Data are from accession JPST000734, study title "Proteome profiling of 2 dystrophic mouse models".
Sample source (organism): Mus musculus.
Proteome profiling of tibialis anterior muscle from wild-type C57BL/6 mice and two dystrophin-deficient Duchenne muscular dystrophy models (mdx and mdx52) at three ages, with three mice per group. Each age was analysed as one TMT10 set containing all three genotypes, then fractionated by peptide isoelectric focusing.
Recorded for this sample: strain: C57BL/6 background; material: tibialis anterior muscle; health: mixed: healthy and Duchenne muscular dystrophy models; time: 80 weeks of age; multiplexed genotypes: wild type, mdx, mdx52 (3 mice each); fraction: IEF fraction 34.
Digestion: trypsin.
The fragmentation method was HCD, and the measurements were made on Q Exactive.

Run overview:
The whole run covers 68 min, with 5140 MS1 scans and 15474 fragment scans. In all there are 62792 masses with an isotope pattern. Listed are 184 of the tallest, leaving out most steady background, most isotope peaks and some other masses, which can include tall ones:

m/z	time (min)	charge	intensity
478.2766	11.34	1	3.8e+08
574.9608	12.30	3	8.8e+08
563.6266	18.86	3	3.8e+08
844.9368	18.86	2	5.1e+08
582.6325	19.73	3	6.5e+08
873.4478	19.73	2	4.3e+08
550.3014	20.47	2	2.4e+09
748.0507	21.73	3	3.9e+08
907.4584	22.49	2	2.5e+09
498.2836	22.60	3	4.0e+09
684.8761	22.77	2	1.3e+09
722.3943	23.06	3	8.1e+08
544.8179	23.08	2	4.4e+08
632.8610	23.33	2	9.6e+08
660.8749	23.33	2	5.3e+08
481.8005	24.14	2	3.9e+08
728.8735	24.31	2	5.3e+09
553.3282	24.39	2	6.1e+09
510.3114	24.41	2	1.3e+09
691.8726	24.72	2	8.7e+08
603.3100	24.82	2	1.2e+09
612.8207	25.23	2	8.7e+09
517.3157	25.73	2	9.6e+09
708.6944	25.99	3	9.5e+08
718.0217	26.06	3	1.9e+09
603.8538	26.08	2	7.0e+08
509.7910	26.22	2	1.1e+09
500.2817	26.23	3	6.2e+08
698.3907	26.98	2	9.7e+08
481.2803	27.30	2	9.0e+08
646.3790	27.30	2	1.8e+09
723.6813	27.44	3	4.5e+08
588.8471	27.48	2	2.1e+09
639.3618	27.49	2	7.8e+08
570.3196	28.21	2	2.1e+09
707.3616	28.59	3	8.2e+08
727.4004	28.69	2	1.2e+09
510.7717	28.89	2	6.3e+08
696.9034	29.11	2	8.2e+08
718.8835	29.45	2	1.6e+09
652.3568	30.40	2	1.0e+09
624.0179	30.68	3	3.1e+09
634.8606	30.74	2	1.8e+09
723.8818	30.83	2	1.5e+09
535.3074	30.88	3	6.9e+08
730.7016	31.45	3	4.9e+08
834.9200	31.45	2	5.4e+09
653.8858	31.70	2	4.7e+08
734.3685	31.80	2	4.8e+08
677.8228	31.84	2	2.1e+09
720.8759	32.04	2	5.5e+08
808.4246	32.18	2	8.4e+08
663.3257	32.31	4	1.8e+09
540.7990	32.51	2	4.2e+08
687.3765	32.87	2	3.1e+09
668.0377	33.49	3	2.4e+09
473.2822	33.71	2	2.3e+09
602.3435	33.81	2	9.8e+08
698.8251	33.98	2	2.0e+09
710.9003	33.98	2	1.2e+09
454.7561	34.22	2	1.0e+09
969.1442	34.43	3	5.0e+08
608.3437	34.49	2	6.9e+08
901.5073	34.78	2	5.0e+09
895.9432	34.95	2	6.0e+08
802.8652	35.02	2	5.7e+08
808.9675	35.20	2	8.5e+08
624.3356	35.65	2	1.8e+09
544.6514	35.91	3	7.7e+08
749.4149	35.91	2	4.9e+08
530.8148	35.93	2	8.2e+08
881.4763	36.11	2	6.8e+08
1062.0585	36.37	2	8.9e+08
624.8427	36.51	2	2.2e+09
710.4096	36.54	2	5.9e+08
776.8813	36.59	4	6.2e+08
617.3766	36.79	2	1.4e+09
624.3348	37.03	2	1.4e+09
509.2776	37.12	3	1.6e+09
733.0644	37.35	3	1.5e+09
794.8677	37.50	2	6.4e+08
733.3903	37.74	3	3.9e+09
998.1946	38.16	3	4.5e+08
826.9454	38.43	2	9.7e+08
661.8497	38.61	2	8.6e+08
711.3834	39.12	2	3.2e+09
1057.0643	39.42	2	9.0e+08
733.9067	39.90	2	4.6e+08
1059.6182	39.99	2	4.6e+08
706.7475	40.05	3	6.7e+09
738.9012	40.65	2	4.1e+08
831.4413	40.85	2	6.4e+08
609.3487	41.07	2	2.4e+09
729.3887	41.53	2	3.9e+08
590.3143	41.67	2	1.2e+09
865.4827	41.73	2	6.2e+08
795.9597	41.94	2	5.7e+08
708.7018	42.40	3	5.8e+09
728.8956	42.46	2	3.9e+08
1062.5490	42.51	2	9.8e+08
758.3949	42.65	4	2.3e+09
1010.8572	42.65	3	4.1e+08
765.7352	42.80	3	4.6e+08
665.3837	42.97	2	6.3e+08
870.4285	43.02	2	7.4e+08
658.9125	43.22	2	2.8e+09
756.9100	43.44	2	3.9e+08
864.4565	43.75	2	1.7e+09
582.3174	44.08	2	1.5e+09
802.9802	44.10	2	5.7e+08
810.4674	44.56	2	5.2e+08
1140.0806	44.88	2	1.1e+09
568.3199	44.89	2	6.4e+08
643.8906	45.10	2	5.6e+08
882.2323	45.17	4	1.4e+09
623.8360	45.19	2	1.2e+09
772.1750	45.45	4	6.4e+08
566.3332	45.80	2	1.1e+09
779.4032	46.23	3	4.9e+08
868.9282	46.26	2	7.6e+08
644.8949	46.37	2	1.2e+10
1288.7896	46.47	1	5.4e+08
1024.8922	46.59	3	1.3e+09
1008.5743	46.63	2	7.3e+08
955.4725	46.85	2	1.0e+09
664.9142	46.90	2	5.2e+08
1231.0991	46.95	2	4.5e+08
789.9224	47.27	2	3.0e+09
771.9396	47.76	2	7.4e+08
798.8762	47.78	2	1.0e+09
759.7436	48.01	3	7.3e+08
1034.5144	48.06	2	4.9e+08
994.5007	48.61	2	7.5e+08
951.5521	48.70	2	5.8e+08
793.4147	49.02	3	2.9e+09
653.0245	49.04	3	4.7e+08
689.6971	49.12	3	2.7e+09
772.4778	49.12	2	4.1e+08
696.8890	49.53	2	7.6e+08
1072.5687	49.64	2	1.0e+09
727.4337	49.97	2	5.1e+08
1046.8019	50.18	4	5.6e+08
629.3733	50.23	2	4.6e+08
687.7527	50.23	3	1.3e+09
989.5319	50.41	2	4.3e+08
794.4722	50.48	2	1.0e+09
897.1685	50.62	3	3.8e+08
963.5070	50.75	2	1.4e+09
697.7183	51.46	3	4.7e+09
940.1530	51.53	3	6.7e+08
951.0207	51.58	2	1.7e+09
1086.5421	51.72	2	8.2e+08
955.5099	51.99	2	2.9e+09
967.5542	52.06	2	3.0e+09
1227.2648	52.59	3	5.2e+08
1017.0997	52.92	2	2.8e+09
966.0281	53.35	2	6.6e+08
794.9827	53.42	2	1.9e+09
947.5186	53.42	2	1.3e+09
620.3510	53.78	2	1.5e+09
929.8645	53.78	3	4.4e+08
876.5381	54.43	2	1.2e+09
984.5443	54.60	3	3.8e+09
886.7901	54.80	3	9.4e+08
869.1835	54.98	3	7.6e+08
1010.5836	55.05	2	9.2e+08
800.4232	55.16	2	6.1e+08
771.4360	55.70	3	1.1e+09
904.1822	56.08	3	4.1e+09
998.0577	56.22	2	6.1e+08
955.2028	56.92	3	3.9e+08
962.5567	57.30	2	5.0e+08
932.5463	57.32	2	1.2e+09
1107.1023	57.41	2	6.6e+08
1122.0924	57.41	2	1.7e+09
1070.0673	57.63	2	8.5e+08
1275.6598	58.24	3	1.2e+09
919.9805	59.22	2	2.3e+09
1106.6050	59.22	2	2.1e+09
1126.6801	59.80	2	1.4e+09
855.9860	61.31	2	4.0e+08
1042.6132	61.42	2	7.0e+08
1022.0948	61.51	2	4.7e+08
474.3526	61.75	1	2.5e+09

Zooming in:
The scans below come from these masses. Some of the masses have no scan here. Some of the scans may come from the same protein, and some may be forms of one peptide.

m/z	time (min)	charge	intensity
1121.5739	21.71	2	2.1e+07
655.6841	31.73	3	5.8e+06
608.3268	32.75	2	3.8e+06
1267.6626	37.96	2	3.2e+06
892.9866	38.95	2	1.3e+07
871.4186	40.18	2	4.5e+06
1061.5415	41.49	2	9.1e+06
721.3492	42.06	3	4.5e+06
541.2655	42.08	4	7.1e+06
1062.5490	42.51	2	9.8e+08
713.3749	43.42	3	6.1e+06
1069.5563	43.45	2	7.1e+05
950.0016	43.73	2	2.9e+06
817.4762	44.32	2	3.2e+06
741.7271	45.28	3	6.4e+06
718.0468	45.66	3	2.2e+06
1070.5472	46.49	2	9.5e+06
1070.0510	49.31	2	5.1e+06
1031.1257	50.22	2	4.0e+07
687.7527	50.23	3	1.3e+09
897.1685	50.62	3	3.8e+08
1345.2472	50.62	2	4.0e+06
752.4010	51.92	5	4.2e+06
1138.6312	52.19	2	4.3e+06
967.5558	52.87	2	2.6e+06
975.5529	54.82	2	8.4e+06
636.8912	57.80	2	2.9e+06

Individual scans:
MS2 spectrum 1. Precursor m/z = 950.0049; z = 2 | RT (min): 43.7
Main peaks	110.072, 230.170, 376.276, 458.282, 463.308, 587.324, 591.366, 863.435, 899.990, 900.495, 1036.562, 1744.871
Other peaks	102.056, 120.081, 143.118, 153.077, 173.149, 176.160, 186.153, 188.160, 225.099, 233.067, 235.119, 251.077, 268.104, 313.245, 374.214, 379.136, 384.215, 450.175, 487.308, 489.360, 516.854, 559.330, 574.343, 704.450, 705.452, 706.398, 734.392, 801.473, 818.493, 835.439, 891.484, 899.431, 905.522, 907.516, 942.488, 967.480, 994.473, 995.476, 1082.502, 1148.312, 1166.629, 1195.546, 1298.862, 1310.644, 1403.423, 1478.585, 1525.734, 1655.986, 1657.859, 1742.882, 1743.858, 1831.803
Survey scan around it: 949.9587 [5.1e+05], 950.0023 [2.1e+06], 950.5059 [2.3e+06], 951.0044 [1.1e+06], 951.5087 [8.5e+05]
Matched peaks:
102.056: E immonium
120.081: F immonium
230.170: whole tag
376.276: y1
458.282: b1
463.308: y2
559.330: a2
574.343: y3-NH3
587.324: b2
591.366: y3
704.450: y4
706.398: a3
734.392: b3
801.473: y5-NH3
818.493: y5
835.439: a4
863.435: b4
905.522: y6
994.473: b5
1036.562: y7
1195.546: b7
Candidate sequences:
  [TMT6plex]-K[Succinyl]EFEMSNLQSK[TMT6plex], probability 90%
Protein: Myosin-4 (Myh4, Q5SX39) (or a close relative)

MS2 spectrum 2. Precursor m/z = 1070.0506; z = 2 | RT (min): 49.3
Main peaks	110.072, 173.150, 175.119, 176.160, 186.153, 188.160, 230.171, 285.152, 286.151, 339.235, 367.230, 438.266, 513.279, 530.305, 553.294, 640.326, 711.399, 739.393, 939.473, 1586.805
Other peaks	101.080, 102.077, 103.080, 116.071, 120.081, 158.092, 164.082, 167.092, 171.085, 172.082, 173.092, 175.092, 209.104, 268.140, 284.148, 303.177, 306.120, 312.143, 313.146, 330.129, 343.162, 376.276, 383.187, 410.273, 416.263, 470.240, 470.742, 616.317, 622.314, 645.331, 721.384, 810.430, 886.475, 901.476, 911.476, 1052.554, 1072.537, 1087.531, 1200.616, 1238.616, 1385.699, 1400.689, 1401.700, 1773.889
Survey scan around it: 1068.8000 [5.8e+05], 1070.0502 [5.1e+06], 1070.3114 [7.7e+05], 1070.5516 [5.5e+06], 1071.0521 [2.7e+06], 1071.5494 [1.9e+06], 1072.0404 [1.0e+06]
Matched peaks: nothing assigned
Candidate sequences: no reliable match

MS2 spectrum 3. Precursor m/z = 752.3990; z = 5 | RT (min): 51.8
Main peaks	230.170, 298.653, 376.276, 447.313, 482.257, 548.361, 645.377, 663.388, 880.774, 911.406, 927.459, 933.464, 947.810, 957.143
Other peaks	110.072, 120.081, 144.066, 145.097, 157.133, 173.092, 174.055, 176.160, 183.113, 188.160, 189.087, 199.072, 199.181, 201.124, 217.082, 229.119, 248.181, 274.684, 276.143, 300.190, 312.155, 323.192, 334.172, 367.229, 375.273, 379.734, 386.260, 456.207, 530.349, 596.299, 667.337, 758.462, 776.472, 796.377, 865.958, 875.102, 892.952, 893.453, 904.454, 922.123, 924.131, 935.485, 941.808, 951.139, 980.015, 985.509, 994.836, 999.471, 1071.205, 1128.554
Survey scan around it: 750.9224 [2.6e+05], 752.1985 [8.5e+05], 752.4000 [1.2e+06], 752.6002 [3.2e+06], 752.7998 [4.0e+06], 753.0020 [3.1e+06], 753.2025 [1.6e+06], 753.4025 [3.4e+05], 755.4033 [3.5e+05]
Matched peaks:
110.072: H immonium
145.097: int. TA-CO
173.092: int. TA
189.087: int. DT-CO
199.072: int. DT-H2O
201.124: int. EV-CO
217.082: int. DT
229.119: int. EV
230.170: whole tag
274.684: y3++
298.653: b3++
323.192: y4-H2O++
334.172: b4++
367.229: b1
376.276: y1
379.734: y5-H2O++
447.313: y2
456.207: b6++
482.257: b2
530.349: y3-H2O
548.361: y3
596.299: b3
645.377: y4-H2O
663.388: y4
667.337: b4
758.462: y5-H2O
776.472: y5
796.377: b5
880.774: b18+++
892.952: b11++
893.453: b11++ isotope
904.454: b19+++
911.406: b6
933.464: b20+++
957.143: b21+++
994.836: b22+++
1128.554: b15++
Candidate sequences:
  [TMT6plex]-HDNAEDAW[Dioxidation]NLK[TMT6plex]QEVDRLDASAILDTAK[TMT6plex], probability 85%
  something unlisted, probability 15%
Protein: Leucine-rich PPR motif-containing protein, mitochondrial (Lrpprc, Q6PB66)

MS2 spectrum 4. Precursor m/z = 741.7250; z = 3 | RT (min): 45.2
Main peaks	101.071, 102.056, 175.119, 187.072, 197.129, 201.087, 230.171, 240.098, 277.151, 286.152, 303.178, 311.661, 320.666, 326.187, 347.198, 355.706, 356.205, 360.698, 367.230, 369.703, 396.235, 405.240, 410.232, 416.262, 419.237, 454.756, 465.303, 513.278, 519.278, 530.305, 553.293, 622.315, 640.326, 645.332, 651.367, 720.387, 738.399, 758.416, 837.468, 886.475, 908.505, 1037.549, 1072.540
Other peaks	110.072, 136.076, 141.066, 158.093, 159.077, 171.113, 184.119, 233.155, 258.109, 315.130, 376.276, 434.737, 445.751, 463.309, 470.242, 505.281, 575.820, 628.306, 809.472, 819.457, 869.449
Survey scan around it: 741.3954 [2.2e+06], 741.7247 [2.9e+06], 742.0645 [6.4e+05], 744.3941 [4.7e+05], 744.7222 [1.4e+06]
Matched peaks: nothing assigned
Candidate sequences: no confident match

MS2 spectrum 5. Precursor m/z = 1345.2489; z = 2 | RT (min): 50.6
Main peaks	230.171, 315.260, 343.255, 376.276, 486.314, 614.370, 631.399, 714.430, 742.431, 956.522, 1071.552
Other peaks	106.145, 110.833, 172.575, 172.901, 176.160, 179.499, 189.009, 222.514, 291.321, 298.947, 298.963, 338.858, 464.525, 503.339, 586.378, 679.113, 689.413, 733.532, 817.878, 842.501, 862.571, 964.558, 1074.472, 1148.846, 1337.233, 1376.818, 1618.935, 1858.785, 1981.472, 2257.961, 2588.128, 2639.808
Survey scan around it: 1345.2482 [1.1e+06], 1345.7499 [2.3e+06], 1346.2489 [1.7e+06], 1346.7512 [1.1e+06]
Matched peaks:
230.171: whole tag
315.260: a1
343.255: b1
376.276: y1
486.314: b2
586.378: a3
614.370: b3
714.430: a4
733.532: y2
742.431: b4
862.571: y3
956.522: b6
1071.552: b7
1376.818: y8
1618.935: y10
Candidate sequences:
  [TMT6plex]-LE[Methyl]QQVDDLEGSLEQEK[TMT6plex]K[TMT6plex], probability 90%
Protein: Myosin-4 (Myh4, Q5SX39) (or a close relative)

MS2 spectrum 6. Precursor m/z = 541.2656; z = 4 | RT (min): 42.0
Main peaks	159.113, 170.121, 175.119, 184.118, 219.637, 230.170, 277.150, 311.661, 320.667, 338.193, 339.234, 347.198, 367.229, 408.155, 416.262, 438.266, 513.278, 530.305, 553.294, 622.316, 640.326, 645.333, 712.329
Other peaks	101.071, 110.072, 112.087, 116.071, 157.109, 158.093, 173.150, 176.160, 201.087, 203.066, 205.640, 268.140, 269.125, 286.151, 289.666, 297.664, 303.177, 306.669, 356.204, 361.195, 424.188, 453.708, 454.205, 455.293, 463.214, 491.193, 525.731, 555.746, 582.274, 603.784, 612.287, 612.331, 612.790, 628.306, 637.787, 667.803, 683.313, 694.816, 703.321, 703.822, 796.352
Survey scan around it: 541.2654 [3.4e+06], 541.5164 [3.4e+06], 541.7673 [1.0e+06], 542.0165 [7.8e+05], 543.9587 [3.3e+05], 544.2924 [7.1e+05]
Matched peaks: nothing assigned
Candidate sequences: no confident match

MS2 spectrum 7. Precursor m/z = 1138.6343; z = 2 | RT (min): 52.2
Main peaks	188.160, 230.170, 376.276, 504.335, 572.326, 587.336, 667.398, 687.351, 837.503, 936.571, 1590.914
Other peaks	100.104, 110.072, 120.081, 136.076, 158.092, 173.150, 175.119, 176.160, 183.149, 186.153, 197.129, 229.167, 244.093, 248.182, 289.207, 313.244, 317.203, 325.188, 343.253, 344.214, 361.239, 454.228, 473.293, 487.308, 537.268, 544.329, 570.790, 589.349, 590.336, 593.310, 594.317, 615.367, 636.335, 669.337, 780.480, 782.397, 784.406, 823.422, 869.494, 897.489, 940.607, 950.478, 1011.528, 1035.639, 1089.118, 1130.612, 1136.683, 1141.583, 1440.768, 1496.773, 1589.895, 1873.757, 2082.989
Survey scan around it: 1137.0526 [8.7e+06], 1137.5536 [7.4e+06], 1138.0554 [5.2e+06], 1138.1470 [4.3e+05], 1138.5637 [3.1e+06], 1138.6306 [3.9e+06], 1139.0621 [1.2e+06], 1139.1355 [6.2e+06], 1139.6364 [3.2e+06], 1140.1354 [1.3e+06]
Matched peaks:
136.076: Y immonium
230.170: whole tag
244.093: int. NE
325.188: int. PLN
344.214: b1
376.276: y1
454.228: int. PLNE
487.308: y2-NH3
504.335: y2
544.329: a2
570.790: b7++
572.326: b2
667.398: y3
669.337: b3-H2O
687.351: b3
780.480: y4
784.406: b4
837.503: y5
869.494: a5
897.489: b5
936.571: y6
1011.528: b6
1035.639: y7
1136.683: y8
1496.773: b11
Candidate sequences:
  [TMT6plex]-NK[Succinyl]DPLNETVVGLYQK[TMT6plex], probability 90%
Protein: Myosin-4 (Myh4, Q5SX39) (or a close relative)

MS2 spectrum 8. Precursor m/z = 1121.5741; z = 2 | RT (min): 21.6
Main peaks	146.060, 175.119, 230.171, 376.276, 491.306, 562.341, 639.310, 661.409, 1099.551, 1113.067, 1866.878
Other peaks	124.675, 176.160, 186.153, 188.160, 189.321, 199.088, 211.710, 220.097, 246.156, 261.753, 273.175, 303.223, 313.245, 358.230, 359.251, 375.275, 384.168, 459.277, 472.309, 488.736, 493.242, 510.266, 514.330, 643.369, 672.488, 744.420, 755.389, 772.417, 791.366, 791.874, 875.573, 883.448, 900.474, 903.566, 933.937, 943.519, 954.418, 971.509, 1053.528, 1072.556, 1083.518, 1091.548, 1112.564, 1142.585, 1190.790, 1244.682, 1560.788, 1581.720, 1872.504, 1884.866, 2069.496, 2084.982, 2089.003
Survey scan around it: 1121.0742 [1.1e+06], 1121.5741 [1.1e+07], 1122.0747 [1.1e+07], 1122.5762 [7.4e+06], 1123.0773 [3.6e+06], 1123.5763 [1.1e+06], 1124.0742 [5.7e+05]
Matched peaks:
230.171: whole tag
358.230: b1
359.251: y1-NH3
376.276: y1
491.306: y2
514.330: b2
562.341: y3
639.310: b9-NH3++
643.369: b3
661.409: y4
744.420: a4
755.389: b4-NH3
772.417: b4
791.366: b12++
791.874: y13-NH3++
883.448: b5-NH3
900.474: b5
933.937: b15++
943.519: a6
971.509: b6
1083.518: b7-NH3
1112.564: precursor-H2O++
1113.067: precursor-NH3++
1142.585: y9
1581.720: b12
1866.878: b15
Candidate sequences:
  [TMT6plex]-QREEQAEPD[Dehydrated]GTEVADK[TMT6plex], probability 65%
  [TMT6plex]-QREEQAEPDGTE[Dehydrated]VADK[TMT6plex], probability 10%
  [TMT6plex]-QREEQAEPDGT[Dehydrated]EVADK[TMT6plex], probability 10%
  something unlisted, probability 15%
Localization is not certain.
Protein: Myosin-4 (Myh4, Q5SX39) (or a close relative)

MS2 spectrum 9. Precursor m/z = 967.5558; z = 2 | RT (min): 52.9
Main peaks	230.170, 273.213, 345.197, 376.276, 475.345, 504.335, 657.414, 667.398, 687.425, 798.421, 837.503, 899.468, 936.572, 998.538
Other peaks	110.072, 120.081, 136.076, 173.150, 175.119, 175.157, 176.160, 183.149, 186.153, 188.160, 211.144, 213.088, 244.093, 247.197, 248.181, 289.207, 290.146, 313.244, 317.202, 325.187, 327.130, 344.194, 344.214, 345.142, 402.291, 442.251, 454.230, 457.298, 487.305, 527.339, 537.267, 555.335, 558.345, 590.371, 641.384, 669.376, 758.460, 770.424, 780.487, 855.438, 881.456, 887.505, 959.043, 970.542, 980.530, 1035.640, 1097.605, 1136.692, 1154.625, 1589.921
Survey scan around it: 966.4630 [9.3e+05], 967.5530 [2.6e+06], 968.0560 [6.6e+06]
Relative to scan 7, the neutral mass is about 342.16 Da lighter. Shared peaks include that scan's y1, y2, y3, y4, y5, y6, y7 and y8. Shifted by that mass: that scan's b3 to 345.197 (b1 here), b4 to 442.251 (b2 here), b5 to 555.335 (b3 here), b6 to 669.376 (b4 here), b11 to 1154.625 (b9 here).
Matched peaks:
136.076: Y immonium
183.149: int. PL-CO
211.144: int. PL
230.170: whole tag
244.093: int. NE
317.202: a1
325.187: int. PLN
327.130: int. NET-H2O
345.142: int. NET
345.197: b1
376.276: y1
442.251: b2
454.230: int. PLNE
487.305: y2-NH3
504.335: y2
527.339: a3
555.335: b3
641.384: a4
667.398: y3
669.376: b4
770.424: a5
780.487: y4
798.421: b5
837.503: y5
881.456: b6-H2O
899.468: b6
936.572: y6
959.043: precursor-NH3++
970.542: a7
980.530: b7-H2O
998.538: b7
1035.640: y7
1097.605: b8
1136.692: y8
1154.625: b9
1589.921: y12
Candidate sequences:
  [TMT6plex]-DPLNETVVGLYQK[TMT6plex], probability 99%
Protein: Myosin-4 (Myh4, Q5SX39) (or a close relative)

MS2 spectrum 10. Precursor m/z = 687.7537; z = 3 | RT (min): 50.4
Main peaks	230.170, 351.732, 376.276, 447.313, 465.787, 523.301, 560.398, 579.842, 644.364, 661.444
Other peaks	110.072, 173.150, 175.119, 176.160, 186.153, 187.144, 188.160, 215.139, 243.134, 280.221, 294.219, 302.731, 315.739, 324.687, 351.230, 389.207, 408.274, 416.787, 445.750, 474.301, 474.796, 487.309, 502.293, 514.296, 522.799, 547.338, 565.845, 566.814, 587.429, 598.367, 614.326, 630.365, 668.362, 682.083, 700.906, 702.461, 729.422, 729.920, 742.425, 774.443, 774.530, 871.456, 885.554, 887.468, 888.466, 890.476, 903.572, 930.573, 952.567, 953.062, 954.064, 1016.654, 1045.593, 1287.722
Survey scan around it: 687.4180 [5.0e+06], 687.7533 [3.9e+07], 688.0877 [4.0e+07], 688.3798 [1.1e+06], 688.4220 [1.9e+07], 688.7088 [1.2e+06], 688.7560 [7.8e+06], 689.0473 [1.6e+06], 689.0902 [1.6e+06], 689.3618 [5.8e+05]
Matched peaks:
187.144: int. LT-CO
215.139: int. LT
230.170: whole tag
243.134: int. LE
294.219: b1++
351.732: b2++
376.276: y1
408.274: b3++
447.313: y2
465.787: b4++
514.296: b5-H2O++
523.301: b5++
560.398: y3
579.842: b6++
587.429: b1
644.364: b7++
661.444: y4
682.083: precursor-NH3+++
700.906: b8++
702.461: b2
742.425: b9-H2O++
774.530: y5
885.554: y6-H2O
903.572: y6
930.573: b4
1016.654: y7
1045.593: b5
1287.722: b7
Candidate sequences:
  [TMT6plex]-K[TMT6plex]DIDDLELTLAK[TMT6plex], probability 99%
Protein: Myosin-4 (Myh4, Q5SX39) (or a close relative)

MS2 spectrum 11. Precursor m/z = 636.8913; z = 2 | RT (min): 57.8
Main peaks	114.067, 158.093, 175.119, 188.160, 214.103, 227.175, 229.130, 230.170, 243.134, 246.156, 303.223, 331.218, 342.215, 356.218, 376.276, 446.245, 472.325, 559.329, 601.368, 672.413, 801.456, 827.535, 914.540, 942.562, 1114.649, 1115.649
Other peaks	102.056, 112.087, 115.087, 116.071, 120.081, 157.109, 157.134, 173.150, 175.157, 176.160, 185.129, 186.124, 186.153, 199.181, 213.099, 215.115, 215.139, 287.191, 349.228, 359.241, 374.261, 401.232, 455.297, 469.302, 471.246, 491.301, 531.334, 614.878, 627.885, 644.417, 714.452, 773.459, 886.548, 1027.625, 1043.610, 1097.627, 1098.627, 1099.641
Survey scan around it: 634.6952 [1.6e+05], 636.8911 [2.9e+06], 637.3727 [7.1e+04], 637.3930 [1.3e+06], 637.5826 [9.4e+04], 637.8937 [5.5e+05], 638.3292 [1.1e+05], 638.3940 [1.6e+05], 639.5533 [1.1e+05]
Matched peaks:
102.056: E immonium
112.087: R-NH3 immonium
157.109: y1-H2O
157.134: int. LA-CO
158.093: y1-NH3
175.119: y1
185.129: int. LA
199.181: int. LI-CO
215.139: int. IE-CO
227.175: int. LI
229.130: y2-NH3
230.170: whole tag
243.134: int. IE
246.156: y2
303.223: a1
331.218: b1
342.215: y3-NH3
356.218: int. LIE
359.241: y3
446.245: b2
455.297: y4-NH3
469.302: int. LIEL
471.246: int. DLIE
472.325: y4
531.334: a3
559.329: b3
601.368: y5
627.885: precursor-H2O++
644.417: a4
672.413: b4
714.452: y6
773.459: a5
801.456: b5
827.535: y7
886.548: a6
914.540: b6
942.562: y8
1027.625: b7
Candidate sequences:
  [TMT6plex]-TDLIELLAR, probability 99%
Protein: FRY like transcription coactivator (Fryl, F8VQ05)

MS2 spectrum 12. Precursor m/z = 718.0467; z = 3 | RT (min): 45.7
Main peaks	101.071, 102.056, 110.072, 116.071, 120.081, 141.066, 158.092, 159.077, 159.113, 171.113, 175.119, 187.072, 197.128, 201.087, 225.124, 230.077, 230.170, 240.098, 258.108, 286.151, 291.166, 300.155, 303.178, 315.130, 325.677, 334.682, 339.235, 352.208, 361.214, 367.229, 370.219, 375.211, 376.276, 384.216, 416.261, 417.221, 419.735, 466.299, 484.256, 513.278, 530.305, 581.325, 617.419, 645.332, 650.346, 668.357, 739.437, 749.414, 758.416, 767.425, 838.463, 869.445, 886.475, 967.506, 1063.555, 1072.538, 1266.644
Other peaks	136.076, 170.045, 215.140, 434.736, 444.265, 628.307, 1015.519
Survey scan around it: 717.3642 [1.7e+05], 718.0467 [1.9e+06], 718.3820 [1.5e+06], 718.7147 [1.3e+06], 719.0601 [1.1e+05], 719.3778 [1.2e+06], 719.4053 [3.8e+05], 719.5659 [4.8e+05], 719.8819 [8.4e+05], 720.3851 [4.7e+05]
Matched peaks: nothing assigned
Candidate sequences: none found

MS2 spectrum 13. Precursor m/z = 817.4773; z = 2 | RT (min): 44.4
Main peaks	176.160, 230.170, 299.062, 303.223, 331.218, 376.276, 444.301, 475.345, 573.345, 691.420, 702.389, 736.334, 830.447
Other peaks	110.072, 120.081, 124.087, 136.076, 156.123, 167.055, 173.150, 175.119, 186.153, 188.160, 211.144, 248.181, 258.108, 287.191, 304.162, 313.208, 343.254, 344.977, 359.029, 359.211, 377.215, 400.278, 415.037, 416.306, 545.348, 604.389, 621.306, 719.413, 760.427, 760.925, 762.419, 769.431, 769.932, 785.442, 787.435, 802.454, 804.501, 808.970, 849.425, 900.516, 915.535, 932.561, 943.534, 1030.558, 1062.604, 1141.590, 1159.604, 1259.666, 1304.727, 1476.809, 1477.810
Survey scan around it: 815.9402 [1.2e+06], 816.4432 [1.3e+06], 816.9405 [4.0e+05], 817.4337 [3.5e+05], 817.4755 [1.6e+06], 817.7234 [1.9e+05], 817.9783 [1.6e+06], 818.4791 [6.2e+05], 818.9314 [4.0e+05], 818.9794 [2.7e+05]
Matched peaks: nothing assigned
Candidate sequences: unassigned

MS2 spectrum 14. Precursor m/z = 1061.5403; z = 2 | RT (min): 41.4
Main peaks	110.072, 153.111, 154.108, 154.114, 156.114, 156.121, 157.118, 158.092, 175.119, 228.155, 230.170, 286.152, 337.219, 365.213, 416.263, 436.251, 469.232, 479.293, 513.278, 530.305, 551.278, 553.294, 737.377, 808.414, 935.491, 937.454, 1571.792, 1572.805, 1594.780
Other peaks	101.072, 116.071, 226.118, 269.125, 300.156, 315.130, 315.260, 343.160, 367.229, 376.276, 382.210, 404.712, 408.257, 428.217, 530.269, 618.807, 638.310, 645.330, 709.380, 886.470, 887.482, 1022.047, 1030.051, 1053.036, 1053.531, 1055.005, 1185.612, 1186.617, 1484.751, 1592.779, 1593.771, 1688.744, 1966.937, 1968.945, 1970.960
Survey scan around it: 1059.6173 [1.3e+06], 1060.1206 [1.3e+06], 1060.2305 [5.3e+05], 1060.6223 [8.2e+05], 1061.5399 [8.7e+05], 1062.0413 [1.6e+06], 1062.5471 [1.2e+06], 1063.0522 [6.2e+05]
Matched peaks: nothing assigned
Candidate sequences: no peptide assigned

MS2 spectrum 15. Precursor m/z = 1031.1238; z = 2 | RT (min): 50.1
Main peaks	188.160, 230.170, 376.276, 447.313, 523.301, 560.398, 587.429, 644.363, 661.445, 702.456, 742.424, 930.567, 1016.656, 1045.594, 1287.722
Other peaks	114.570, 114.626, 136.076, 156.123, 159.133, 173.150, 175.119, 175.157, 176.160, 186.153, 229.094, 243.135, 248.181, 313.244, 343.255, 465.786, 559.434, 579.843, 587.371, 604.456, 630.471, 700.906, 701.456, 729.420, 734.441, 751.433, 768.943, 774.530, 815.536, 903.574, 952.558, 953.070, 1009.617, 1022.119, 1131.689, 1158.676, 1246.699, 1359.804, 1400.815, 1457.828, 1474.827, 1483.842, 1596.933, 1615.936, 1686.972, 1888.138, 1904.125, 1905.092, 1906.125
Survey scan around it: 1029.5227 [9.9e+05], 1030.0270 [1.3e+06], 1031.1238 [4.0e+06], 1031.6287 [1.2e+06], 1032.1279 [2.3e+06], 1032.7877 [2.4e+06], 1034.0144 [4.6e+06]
Same neutral mass as scan 10, in a different charge state and at about the same time. The peaks in common include scan 10's b8++, y1, y2, y3, y4, y5, y6 and y7.
Matched peaks:
230.170: whole tag
243.135: int. LE
376.276: y1
447.313: y2
559.434: a1
560.398: y3
579.843: b6++
587.429: b1
644.363: b7++
661.445: y4
700.906: b8++
702.456: b2
742.424: b9-H2O++
751.433: b9++
774.530: y5
815.536: b3
903.574: y6
930.567: b4
1016.656: y7
1022.119: precursor-H2O++
1045.594: b5
1131.689: y8
1158.676: b6
1287.722: b7
1359.804: y10
1400.815: b8
1474.827: y11
1483.842: b9-H2O
1596.933: b10-H2O
Candidate sequences:
  [TMT6plex]-K[TMT6plex]DIDDLELTLAK[TMT6plex], probability 99%
Protein: Myosin-4 (Myh4, Q5SX39) (or a close relative)

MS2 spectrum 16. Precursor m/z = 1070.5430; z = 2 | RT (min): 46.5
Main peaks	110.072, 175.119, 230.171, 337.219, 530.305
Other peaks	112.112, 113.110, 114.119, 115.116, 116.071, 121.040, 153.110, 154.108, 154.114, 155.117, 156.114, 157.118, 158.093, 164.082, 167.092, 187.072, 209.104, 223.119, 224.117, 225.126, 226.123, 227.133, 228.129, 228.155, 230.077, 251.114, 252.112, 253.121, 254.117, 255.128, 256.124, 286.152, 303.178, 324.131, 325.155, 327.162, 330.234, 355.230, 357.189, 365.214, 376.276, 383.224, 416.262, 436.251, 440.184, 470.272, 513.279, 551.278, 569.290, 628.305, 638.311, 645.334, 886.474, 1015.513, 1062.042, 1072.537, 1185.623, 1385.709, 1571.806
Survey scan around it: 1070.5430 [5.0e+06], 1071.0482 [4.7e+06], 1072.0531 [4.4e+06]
Matched peaks:
110.072: H immonium
158.093: y1-NH3
175.119: y1
187.072: int. AD
230.077: int. DN
230.171: whole tag
286.152: y2-NH3
303.178: y2
355.230: a1
383.224: b1
416.262: y3
436.251: b2-H2O
513.279: y4-NH3
530.305: y4
551.278: b3-H2O
569.290: b3
628.305: y5-NH3
638.311: b4-H2O
645.334: y5
886.474: y7
1015.513: y8
1062.042: precursor-NH3++
1072.537: y9
1185.623: y10
1385.709: y12
1571.806: y14
Candidate sequences:
  [TMT6plex]-H[Oxidation]ADSVAELGEQIDNLQR, probability 90%
Protein: Myosin-4 (Myh4, Q5SX39) (or a close relative)

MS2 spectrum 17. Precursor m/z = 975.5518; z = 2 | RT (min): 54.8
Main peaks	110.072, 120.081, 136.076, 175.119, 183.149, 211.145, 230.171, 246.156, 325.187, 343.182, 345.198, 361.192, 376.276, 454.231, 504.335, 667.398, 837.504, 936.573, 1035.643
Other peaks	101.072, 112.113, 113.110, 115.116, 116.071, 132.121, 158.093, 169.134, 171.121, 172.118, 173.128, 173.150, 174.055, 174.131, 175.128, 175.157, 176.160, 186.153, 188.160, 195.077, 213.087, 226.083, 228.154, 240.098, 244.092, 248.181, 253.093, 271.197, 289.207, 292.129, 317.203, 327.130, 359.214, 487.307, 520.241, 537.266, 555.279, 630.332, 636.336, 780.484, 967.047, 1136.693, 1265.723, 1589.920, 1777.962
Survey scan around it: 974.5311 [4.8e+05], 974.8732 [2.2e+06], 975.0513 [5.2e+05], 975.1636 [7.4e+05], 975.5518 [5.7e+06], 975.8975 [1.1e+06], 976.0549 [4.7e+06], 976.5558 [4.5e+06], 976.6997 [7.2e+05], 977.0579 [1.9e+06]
Matched peaks: nothing assigned
Candidate sequences: no reliable match

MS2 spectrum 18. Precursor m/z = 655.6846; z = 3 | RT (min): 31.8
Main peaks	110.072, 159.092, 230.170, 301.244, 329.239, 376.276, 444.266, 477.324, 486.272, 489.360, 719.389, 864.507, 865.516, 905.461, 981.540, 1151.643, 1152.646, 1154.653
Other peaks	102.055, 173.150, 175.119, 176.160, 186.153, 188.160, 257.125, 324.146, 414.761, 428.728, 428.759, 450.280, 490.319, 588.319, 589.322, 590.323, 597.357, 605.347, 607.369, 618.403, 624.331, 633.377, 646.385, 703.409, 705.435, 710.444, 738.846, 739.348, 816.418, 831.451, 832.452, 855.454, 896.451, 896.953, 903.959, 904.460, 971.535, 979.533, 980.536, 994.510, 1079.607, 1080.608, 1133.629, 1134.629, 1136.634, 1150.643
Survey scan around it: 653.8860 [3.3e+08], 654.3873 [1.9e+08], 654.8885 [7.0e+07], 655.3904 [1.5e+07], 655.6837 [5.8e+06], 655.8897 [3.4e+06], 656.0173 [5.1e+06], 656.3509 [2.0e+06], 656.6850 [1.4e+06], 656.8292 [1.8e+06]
Matched peaks:
102.055: E immonium
230.170: whole tag
376.276: y1
428.759: b4++
486.272: b5++
489.360: y2
597.357: b2-NH3
618.403: y3
705.435: y4
710.444: b3-NH3
738.846: b9++
739.348: b9++ isotope
971.535: b5
994.510: y6
Candidate sequences:
  [TMT6plex]-RK[Succinyl]LEDEC[Carbamidomethyl]SELK[TMT6plex], probability 90%
Protein: Myosin-4 (Myh4, Q5SX39) (or a close relative)

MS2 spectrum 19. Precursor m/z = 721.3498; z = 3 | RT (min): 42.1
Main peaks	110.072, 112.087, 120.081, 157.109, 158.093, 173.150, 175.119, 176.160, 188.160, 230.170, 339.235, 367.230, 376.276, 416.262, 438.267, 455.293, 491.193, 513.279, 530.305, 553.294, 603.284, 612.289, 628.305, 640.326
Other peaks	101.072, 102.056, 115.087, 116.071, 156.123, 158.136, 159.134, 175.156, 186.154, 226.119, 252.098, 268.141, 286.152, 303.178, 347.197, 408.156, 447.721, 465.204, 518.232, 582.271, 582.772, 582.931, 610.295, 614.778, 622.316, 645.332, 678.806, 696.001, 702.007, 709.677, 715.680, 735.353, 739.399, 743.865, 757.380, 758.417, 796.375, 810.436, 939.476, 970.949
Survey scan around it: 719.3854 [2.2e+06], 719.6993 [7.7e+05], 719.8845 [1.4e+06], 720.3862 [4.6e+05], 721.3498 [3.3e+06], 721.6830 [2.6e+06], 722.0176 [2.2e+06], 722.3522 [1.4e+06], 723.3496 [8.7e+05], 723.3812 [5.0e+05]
Against scan 16, the neutral mass is about 21.96 Da heavier. Shared peaks include that scan's y1, y2, y3, y4 and y5.
Matched peaks:
101.072: Q immonium
102.056: E immonium
110.072: H immonium
112.087: R-NH3 immonium
157.109: y1-H2O
158.093: y1-NH3
175.119: y1
230.170: whole tag
286.152: y2-NH3
303.178: y2
339.235: a1
367.230: b1
416.262: y3
438.267: b2
513.279: y4-NH3
518.232: y8-H2O++
530.305: y4
553.294: b3
603.284: y10-H2O++
612.289: y10++
622.316: b4-H2O
628.305: y5-NH3
640.326: b4
645.332: y5
715.680: precursor-NH3+++
739.399: b5
758.417: y6
796.375: y14-H2O++
810.436: b6
939.476: b7
Candidate sequences:
  [TMT6plex]-HADSVAELGEQIDNLQR plus a calcium ion in place of two protons (+37.947 Da), site not determined, probability 90%
Protein: Myosin-4 (Myh4, Q5SX39) (or a close relative)

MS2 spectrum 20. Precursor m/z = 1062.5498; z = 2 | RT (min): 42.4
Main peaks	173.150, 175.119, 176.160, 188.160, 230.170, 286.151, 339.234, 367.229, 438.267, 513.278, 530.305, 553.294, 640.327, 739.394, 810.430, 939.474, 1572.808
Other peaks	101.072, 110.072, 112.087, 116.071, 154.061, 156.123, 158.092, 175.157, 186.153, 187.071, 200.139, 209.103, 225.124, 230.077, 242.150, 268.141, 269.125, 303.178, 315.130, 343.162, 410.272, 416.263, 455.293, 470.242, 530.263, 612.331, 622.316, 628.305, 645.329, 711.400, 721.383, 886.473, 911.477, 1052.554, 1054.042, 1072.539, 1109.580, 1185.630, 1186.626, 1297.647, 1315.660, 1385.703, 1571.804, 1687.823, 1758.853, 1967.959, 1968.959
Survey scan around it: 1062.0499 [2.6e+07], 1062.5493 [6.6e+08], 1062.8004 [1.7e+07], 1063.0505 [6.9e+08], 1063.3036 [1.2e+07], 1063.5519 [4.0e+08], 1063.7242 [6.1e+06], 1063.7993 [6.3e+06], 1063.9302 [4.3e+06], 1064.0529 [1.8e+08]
Compared with scan 16, the neutral mass is about 15.99 Da lighter. Shared peaks include scan 16's y3, y4, y5, y7, y9, y10, y12 and y14. Shifted by that mass: that scan's b1 to 367.229, b3 to 553.294.
Matched peaks:
101.072: Q immonium
110.072: H immonium
112.087: R-NH3 immonium
158.092: y1-NH3
175.119: y1
187.071: int. AD
230.077: int. DN
230.170: whole tag
242.150: int. QI
286.151: y2-NH3
303.178: y2
315.130: int. GEQ
339.234: a1
343.162: int. IDN
367.229: b1
410.272: a2
416.263: y3
438.267: b2
513.278: y4-NH3
530.305: y4
553.294: b3
612.331: a4
622.316: b4-H2O
628.305: y5-NH3
640.327: b4
645.329: y5
711.400: a5
721.383: b5-H2O
739.394: b5
810.430: b6
886.473: y7
911.477: a7
939.474: b7
1052.554: b8
1054.042: precursor-NH3++
1072.539: y9
1109.580: b9
1185.630: y10
1186.626: y10 isotope
1297.647: y11-NH3
1385.703: y12
1571.804: y14
1572.808: y14 isotope
Candidate sequences:
  [TMT6plex]-HADSVAELGEQIDNLQR, probability 99%
Protein: Myosin-4 (Myh4, Q5SX39) (or a close relative)

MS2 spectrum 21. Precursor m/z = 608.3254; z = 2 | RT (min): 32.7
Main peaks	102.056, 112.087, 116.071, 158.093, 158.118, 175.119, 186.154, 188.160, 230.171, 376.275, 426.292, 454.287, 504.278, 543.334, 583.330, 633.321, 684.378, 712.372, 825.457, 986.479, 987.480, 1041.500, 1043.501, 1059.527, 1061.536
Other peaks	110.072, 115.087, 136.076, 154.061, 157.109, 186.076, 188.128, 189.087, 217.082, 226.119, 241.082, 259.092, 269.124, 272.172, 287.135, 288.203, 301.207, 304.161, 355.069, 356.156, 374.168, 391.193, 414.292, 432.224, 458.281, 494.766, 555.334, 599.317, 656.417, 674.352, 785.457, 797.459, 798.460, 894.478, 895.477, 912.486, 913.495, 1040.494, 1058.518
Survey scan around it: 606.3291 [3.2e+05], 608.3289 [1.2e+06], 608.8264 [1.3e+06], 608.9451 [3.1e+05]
Matched peaks:
102.056: E immonium
112.087: R-NH3 immonium
157.109: y1-H2O
158.093: y1-NH3
175.119: y1
189.087: int. SE-CO
217.082: int. SE
230.171: whole tag
241.082: int. EE-H2O
259.092: int. EE
287.135: y2-NH3
304.161: y2
374.168: y3-NH3
391.193: y3
426.292: a2
454.287: b2
504.278: y4
555.334: a3
583.330: b3
599.317: precursor-H2O++
633.321: y5
684.378: a4
712.372: b4
797.459: a5
825.457: b5
894.478: b6-H2O
895.477: b6-H2O isotope
912.486: b6
Candidate sequences:
  [TMT6plex]-E[Dehydrated]LEEISER, probability 40%
  [TMT6plex]-E[Dehydrated]LEELSER, probability 40%
  something unlisted, probability 20%
The I/L forms fit the peaks equally well.
Protein: Myosin-4 (Myh4, Q5SX39) (or a close relative)

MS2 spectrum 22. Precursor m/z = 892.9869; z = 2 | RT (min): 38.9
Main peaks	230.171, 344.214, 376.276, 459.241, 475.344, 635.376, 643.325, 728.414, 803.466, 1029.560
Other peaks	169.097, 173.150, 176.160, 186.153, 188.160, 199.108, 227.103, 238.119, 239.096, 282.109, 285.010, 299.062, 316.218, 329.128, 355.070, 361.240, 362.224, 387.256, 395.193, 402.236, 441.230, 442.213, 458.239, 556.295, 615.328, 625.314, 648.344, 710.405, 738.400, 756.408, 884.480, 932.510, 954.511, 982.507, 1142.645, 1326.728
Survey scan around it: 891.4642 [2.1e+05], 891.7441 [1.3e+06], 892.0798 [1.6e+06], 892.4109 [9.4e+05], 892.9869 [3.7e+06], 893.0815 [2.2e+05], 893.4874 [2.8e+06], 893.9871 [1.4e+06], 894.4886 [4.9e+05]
Matched peaks:
169.097: int. PA
199.108: int. PE-CO
227.103: int. PE
230.171: whole tag
316.218: a1
329.128: int. PAC[Carbamidomethyl]
344.214: b1
376.276: y1
395.193: int. PEPA
441.230: b2-H2O
442.213: b2-NH3
459.241: b2
475.344: y2
556.295: b3
615.328: a4
625.314: b4-H2O
635.376: y3
643.325: b4
728.414: a5
738.400: b5-H2O
756.408: b5
803.466: y5
884.480: precursor-NH3++
932.510: y6
954.511: a7
982.507: b7
1029.560: y7
1142.645: y8
1326.728: y10
Candidate sequences:
  [TMT6plex]-NDPSLPEPAC[Carbamidomethyl]VK[TMT6plex], probability 99%
Protein: Asparagine--tRNA ligase, cytoplasmic (Nars1, Q8BP47)

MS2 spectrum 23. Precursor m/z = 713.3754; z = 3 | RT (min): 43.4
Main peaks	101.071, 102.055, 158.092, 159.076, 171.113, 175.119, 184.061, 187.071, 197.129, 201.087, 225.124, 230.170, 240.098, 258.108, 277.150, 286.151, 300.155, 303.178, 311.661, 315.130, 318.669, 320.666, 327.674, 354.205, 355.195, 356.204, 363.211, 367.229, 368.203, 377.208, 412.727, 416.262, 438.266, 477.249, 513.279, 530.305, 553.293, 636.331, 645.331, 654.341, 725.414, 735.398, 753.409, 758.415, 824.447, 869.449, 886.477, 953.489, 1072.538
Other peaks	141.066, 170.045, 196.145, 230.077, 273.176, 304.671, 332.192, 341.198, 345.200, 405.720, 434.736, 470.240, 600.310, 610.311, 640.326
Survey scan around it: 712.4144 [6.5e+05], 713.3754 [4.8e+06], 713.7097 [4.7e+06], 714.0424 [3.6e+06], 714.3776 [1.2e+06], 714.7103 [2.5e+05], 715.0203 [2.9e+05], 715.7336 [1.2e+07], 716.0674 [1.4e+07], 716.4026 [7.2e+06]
Matched peaks:
101.071: Q immonium
102.055: E immonium
158.092: y1-NH3
159.076: int. AD-CO
171.113: int. VA
175.119: y1
187.071: int. AD
201.087: int. AE
230.077: int. DN
230.170: whole tag
240.098: int. EQ-H2O
258.108: int. EQ
277.150: b3++
286.151: y2-NH3
300.155: int. VAE
303.178: y2
315.130: int. GEQ
318.669: b4-H2O++
327.674: b4++
367.229: b1
368.203: b5-H2O++
377.208: b5++
412.727: b6++
416.262: y3
434.736: y7-H2O++
438.266: b2
477.249: b7++
513.279: y4-NH3
530.305: y4
553.293: b3
636.331: b4-H2O
645.331: y5
654.341: b4
725.414: a5
735.398: b5-H2O
753.409: b5
758.415: y6
824.447: b6
869.449: y7-NH3
886.477: y7
953.489: b7
1072.538: y9
Candidate sequences:
  [TMT6plex]-HADTVAELGEQIDNLQR, probability 99%
Protein: a variant or close relative of Myosin-4 (Myh4, Q5SX39)

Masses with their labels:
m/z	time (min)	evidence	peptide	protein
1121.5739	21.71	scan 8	[TMT6plex]-QREEQAEPD[Dehydrated]GTEVADK[TMT6plex] (site uncertain)	Myh4 (or a close relative)
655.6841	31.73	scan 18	[TMT6plex]-RK[Succinyl]LEDEC[Carbamidomethyl]SELK[TMT6plex]	Myh4 (or a close relative)
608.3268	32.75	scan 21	[TMT6plex]-E[Dehydrated]LEEISER (I or L uncertain)	Myh4 (or a close relative)
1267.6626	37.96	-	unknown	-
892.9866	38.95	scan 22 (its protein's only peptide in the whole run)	[TMT6plex]-NDPSLPEPAC[Carbamidomethyl]VK[TMT6plex]	Nars1 (rests on one peptide)
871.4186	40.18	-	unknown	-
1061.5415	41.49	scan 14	unknown	-
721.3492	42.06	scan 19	[TMT6plex]-HADSVAELGEQIDNLQR plus a calcium ion in place of two protons (+37.947 Da), site not determined	Myh4 (or a close relative)
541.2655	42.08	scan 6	unknown	-
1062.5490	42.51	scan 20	[TMT6plex]-HADSVAELGEQIDNLQR	Myh4 (or a close relative)
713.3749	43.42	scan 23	[TMT6plex]-HADTVAELGEQIDNLQR	a variant or close relative of Myh4
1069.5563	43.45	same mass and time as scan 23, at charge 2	[TMT6plex]-HADTVAELGEQIDNLQR	a variant or close relative of Myh4
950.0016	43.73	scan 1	[TMT6plex]-K[Succinyl]EFEMSNLQSK[TMT6plex]	Myh4 (or a close relative)
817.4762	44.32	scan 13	unknown	-
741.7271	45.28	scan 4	unknown	-
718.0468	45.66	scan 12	unknown	-
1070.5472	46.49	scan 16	[TMT6plex]-H[Oxidation]ADSVAELGEQIDNLQR	Myh4 (or a close relative)
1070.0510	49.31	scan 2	unknown	-
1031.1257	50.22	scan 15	[TMT6plex]-K[TMT6plex]DIDDLELTLAK[TMT6plex]	Myh4 (or a close relative)
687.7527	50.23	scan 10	[TMT6plex]-K[TMT6plex]DIDDLELTLAK[TMT6plex]	Myh4 (or a close relative)
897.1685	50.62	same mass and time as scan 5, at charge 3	[TMT6plex]-LE[Methyl]QQVDDLEGSLEQEK[TMT6plex]K[TMT6plex]	Myh4 (or a close relative)
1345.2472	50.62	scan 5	[TMT6plex]-LE[Methyl]QQVDDLEGSLEQEK[TMT6plex]K[TMT6plex]	Myh4 (or a close relative)
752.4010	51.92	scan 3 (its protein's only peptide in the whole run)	[TMT6plex]-HDNAEDAW[Dioxidation]NLK[TMT6plex]QEVDRLDASAILDTAK[TMT6plex]	Lrpprc (rests on one peptide)
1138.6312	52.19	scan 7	[TMT6plex]-NK[Succinyl]DPLNETVVGLYQK[TMT6plex]	Myh4 (or a close relative)
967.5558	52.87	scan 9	[TMT6plex]-DPLNETVVGLYQK[TMT6plex]	Myh4 (or a close relative)
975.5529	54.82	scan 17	unknown	-
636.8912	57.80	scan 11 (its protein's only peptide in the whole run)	[TMT6plex]-TDLIELLAR	Fryl (rests on one peptide)

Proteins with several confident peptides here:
- Scans 1, 5, 7, 8, 9, 10, 15, 16, 18, 19, 20, 21 and 23: 10 peptides of Myosin-4 (Myh4, Q5SX39) or of its close relatives.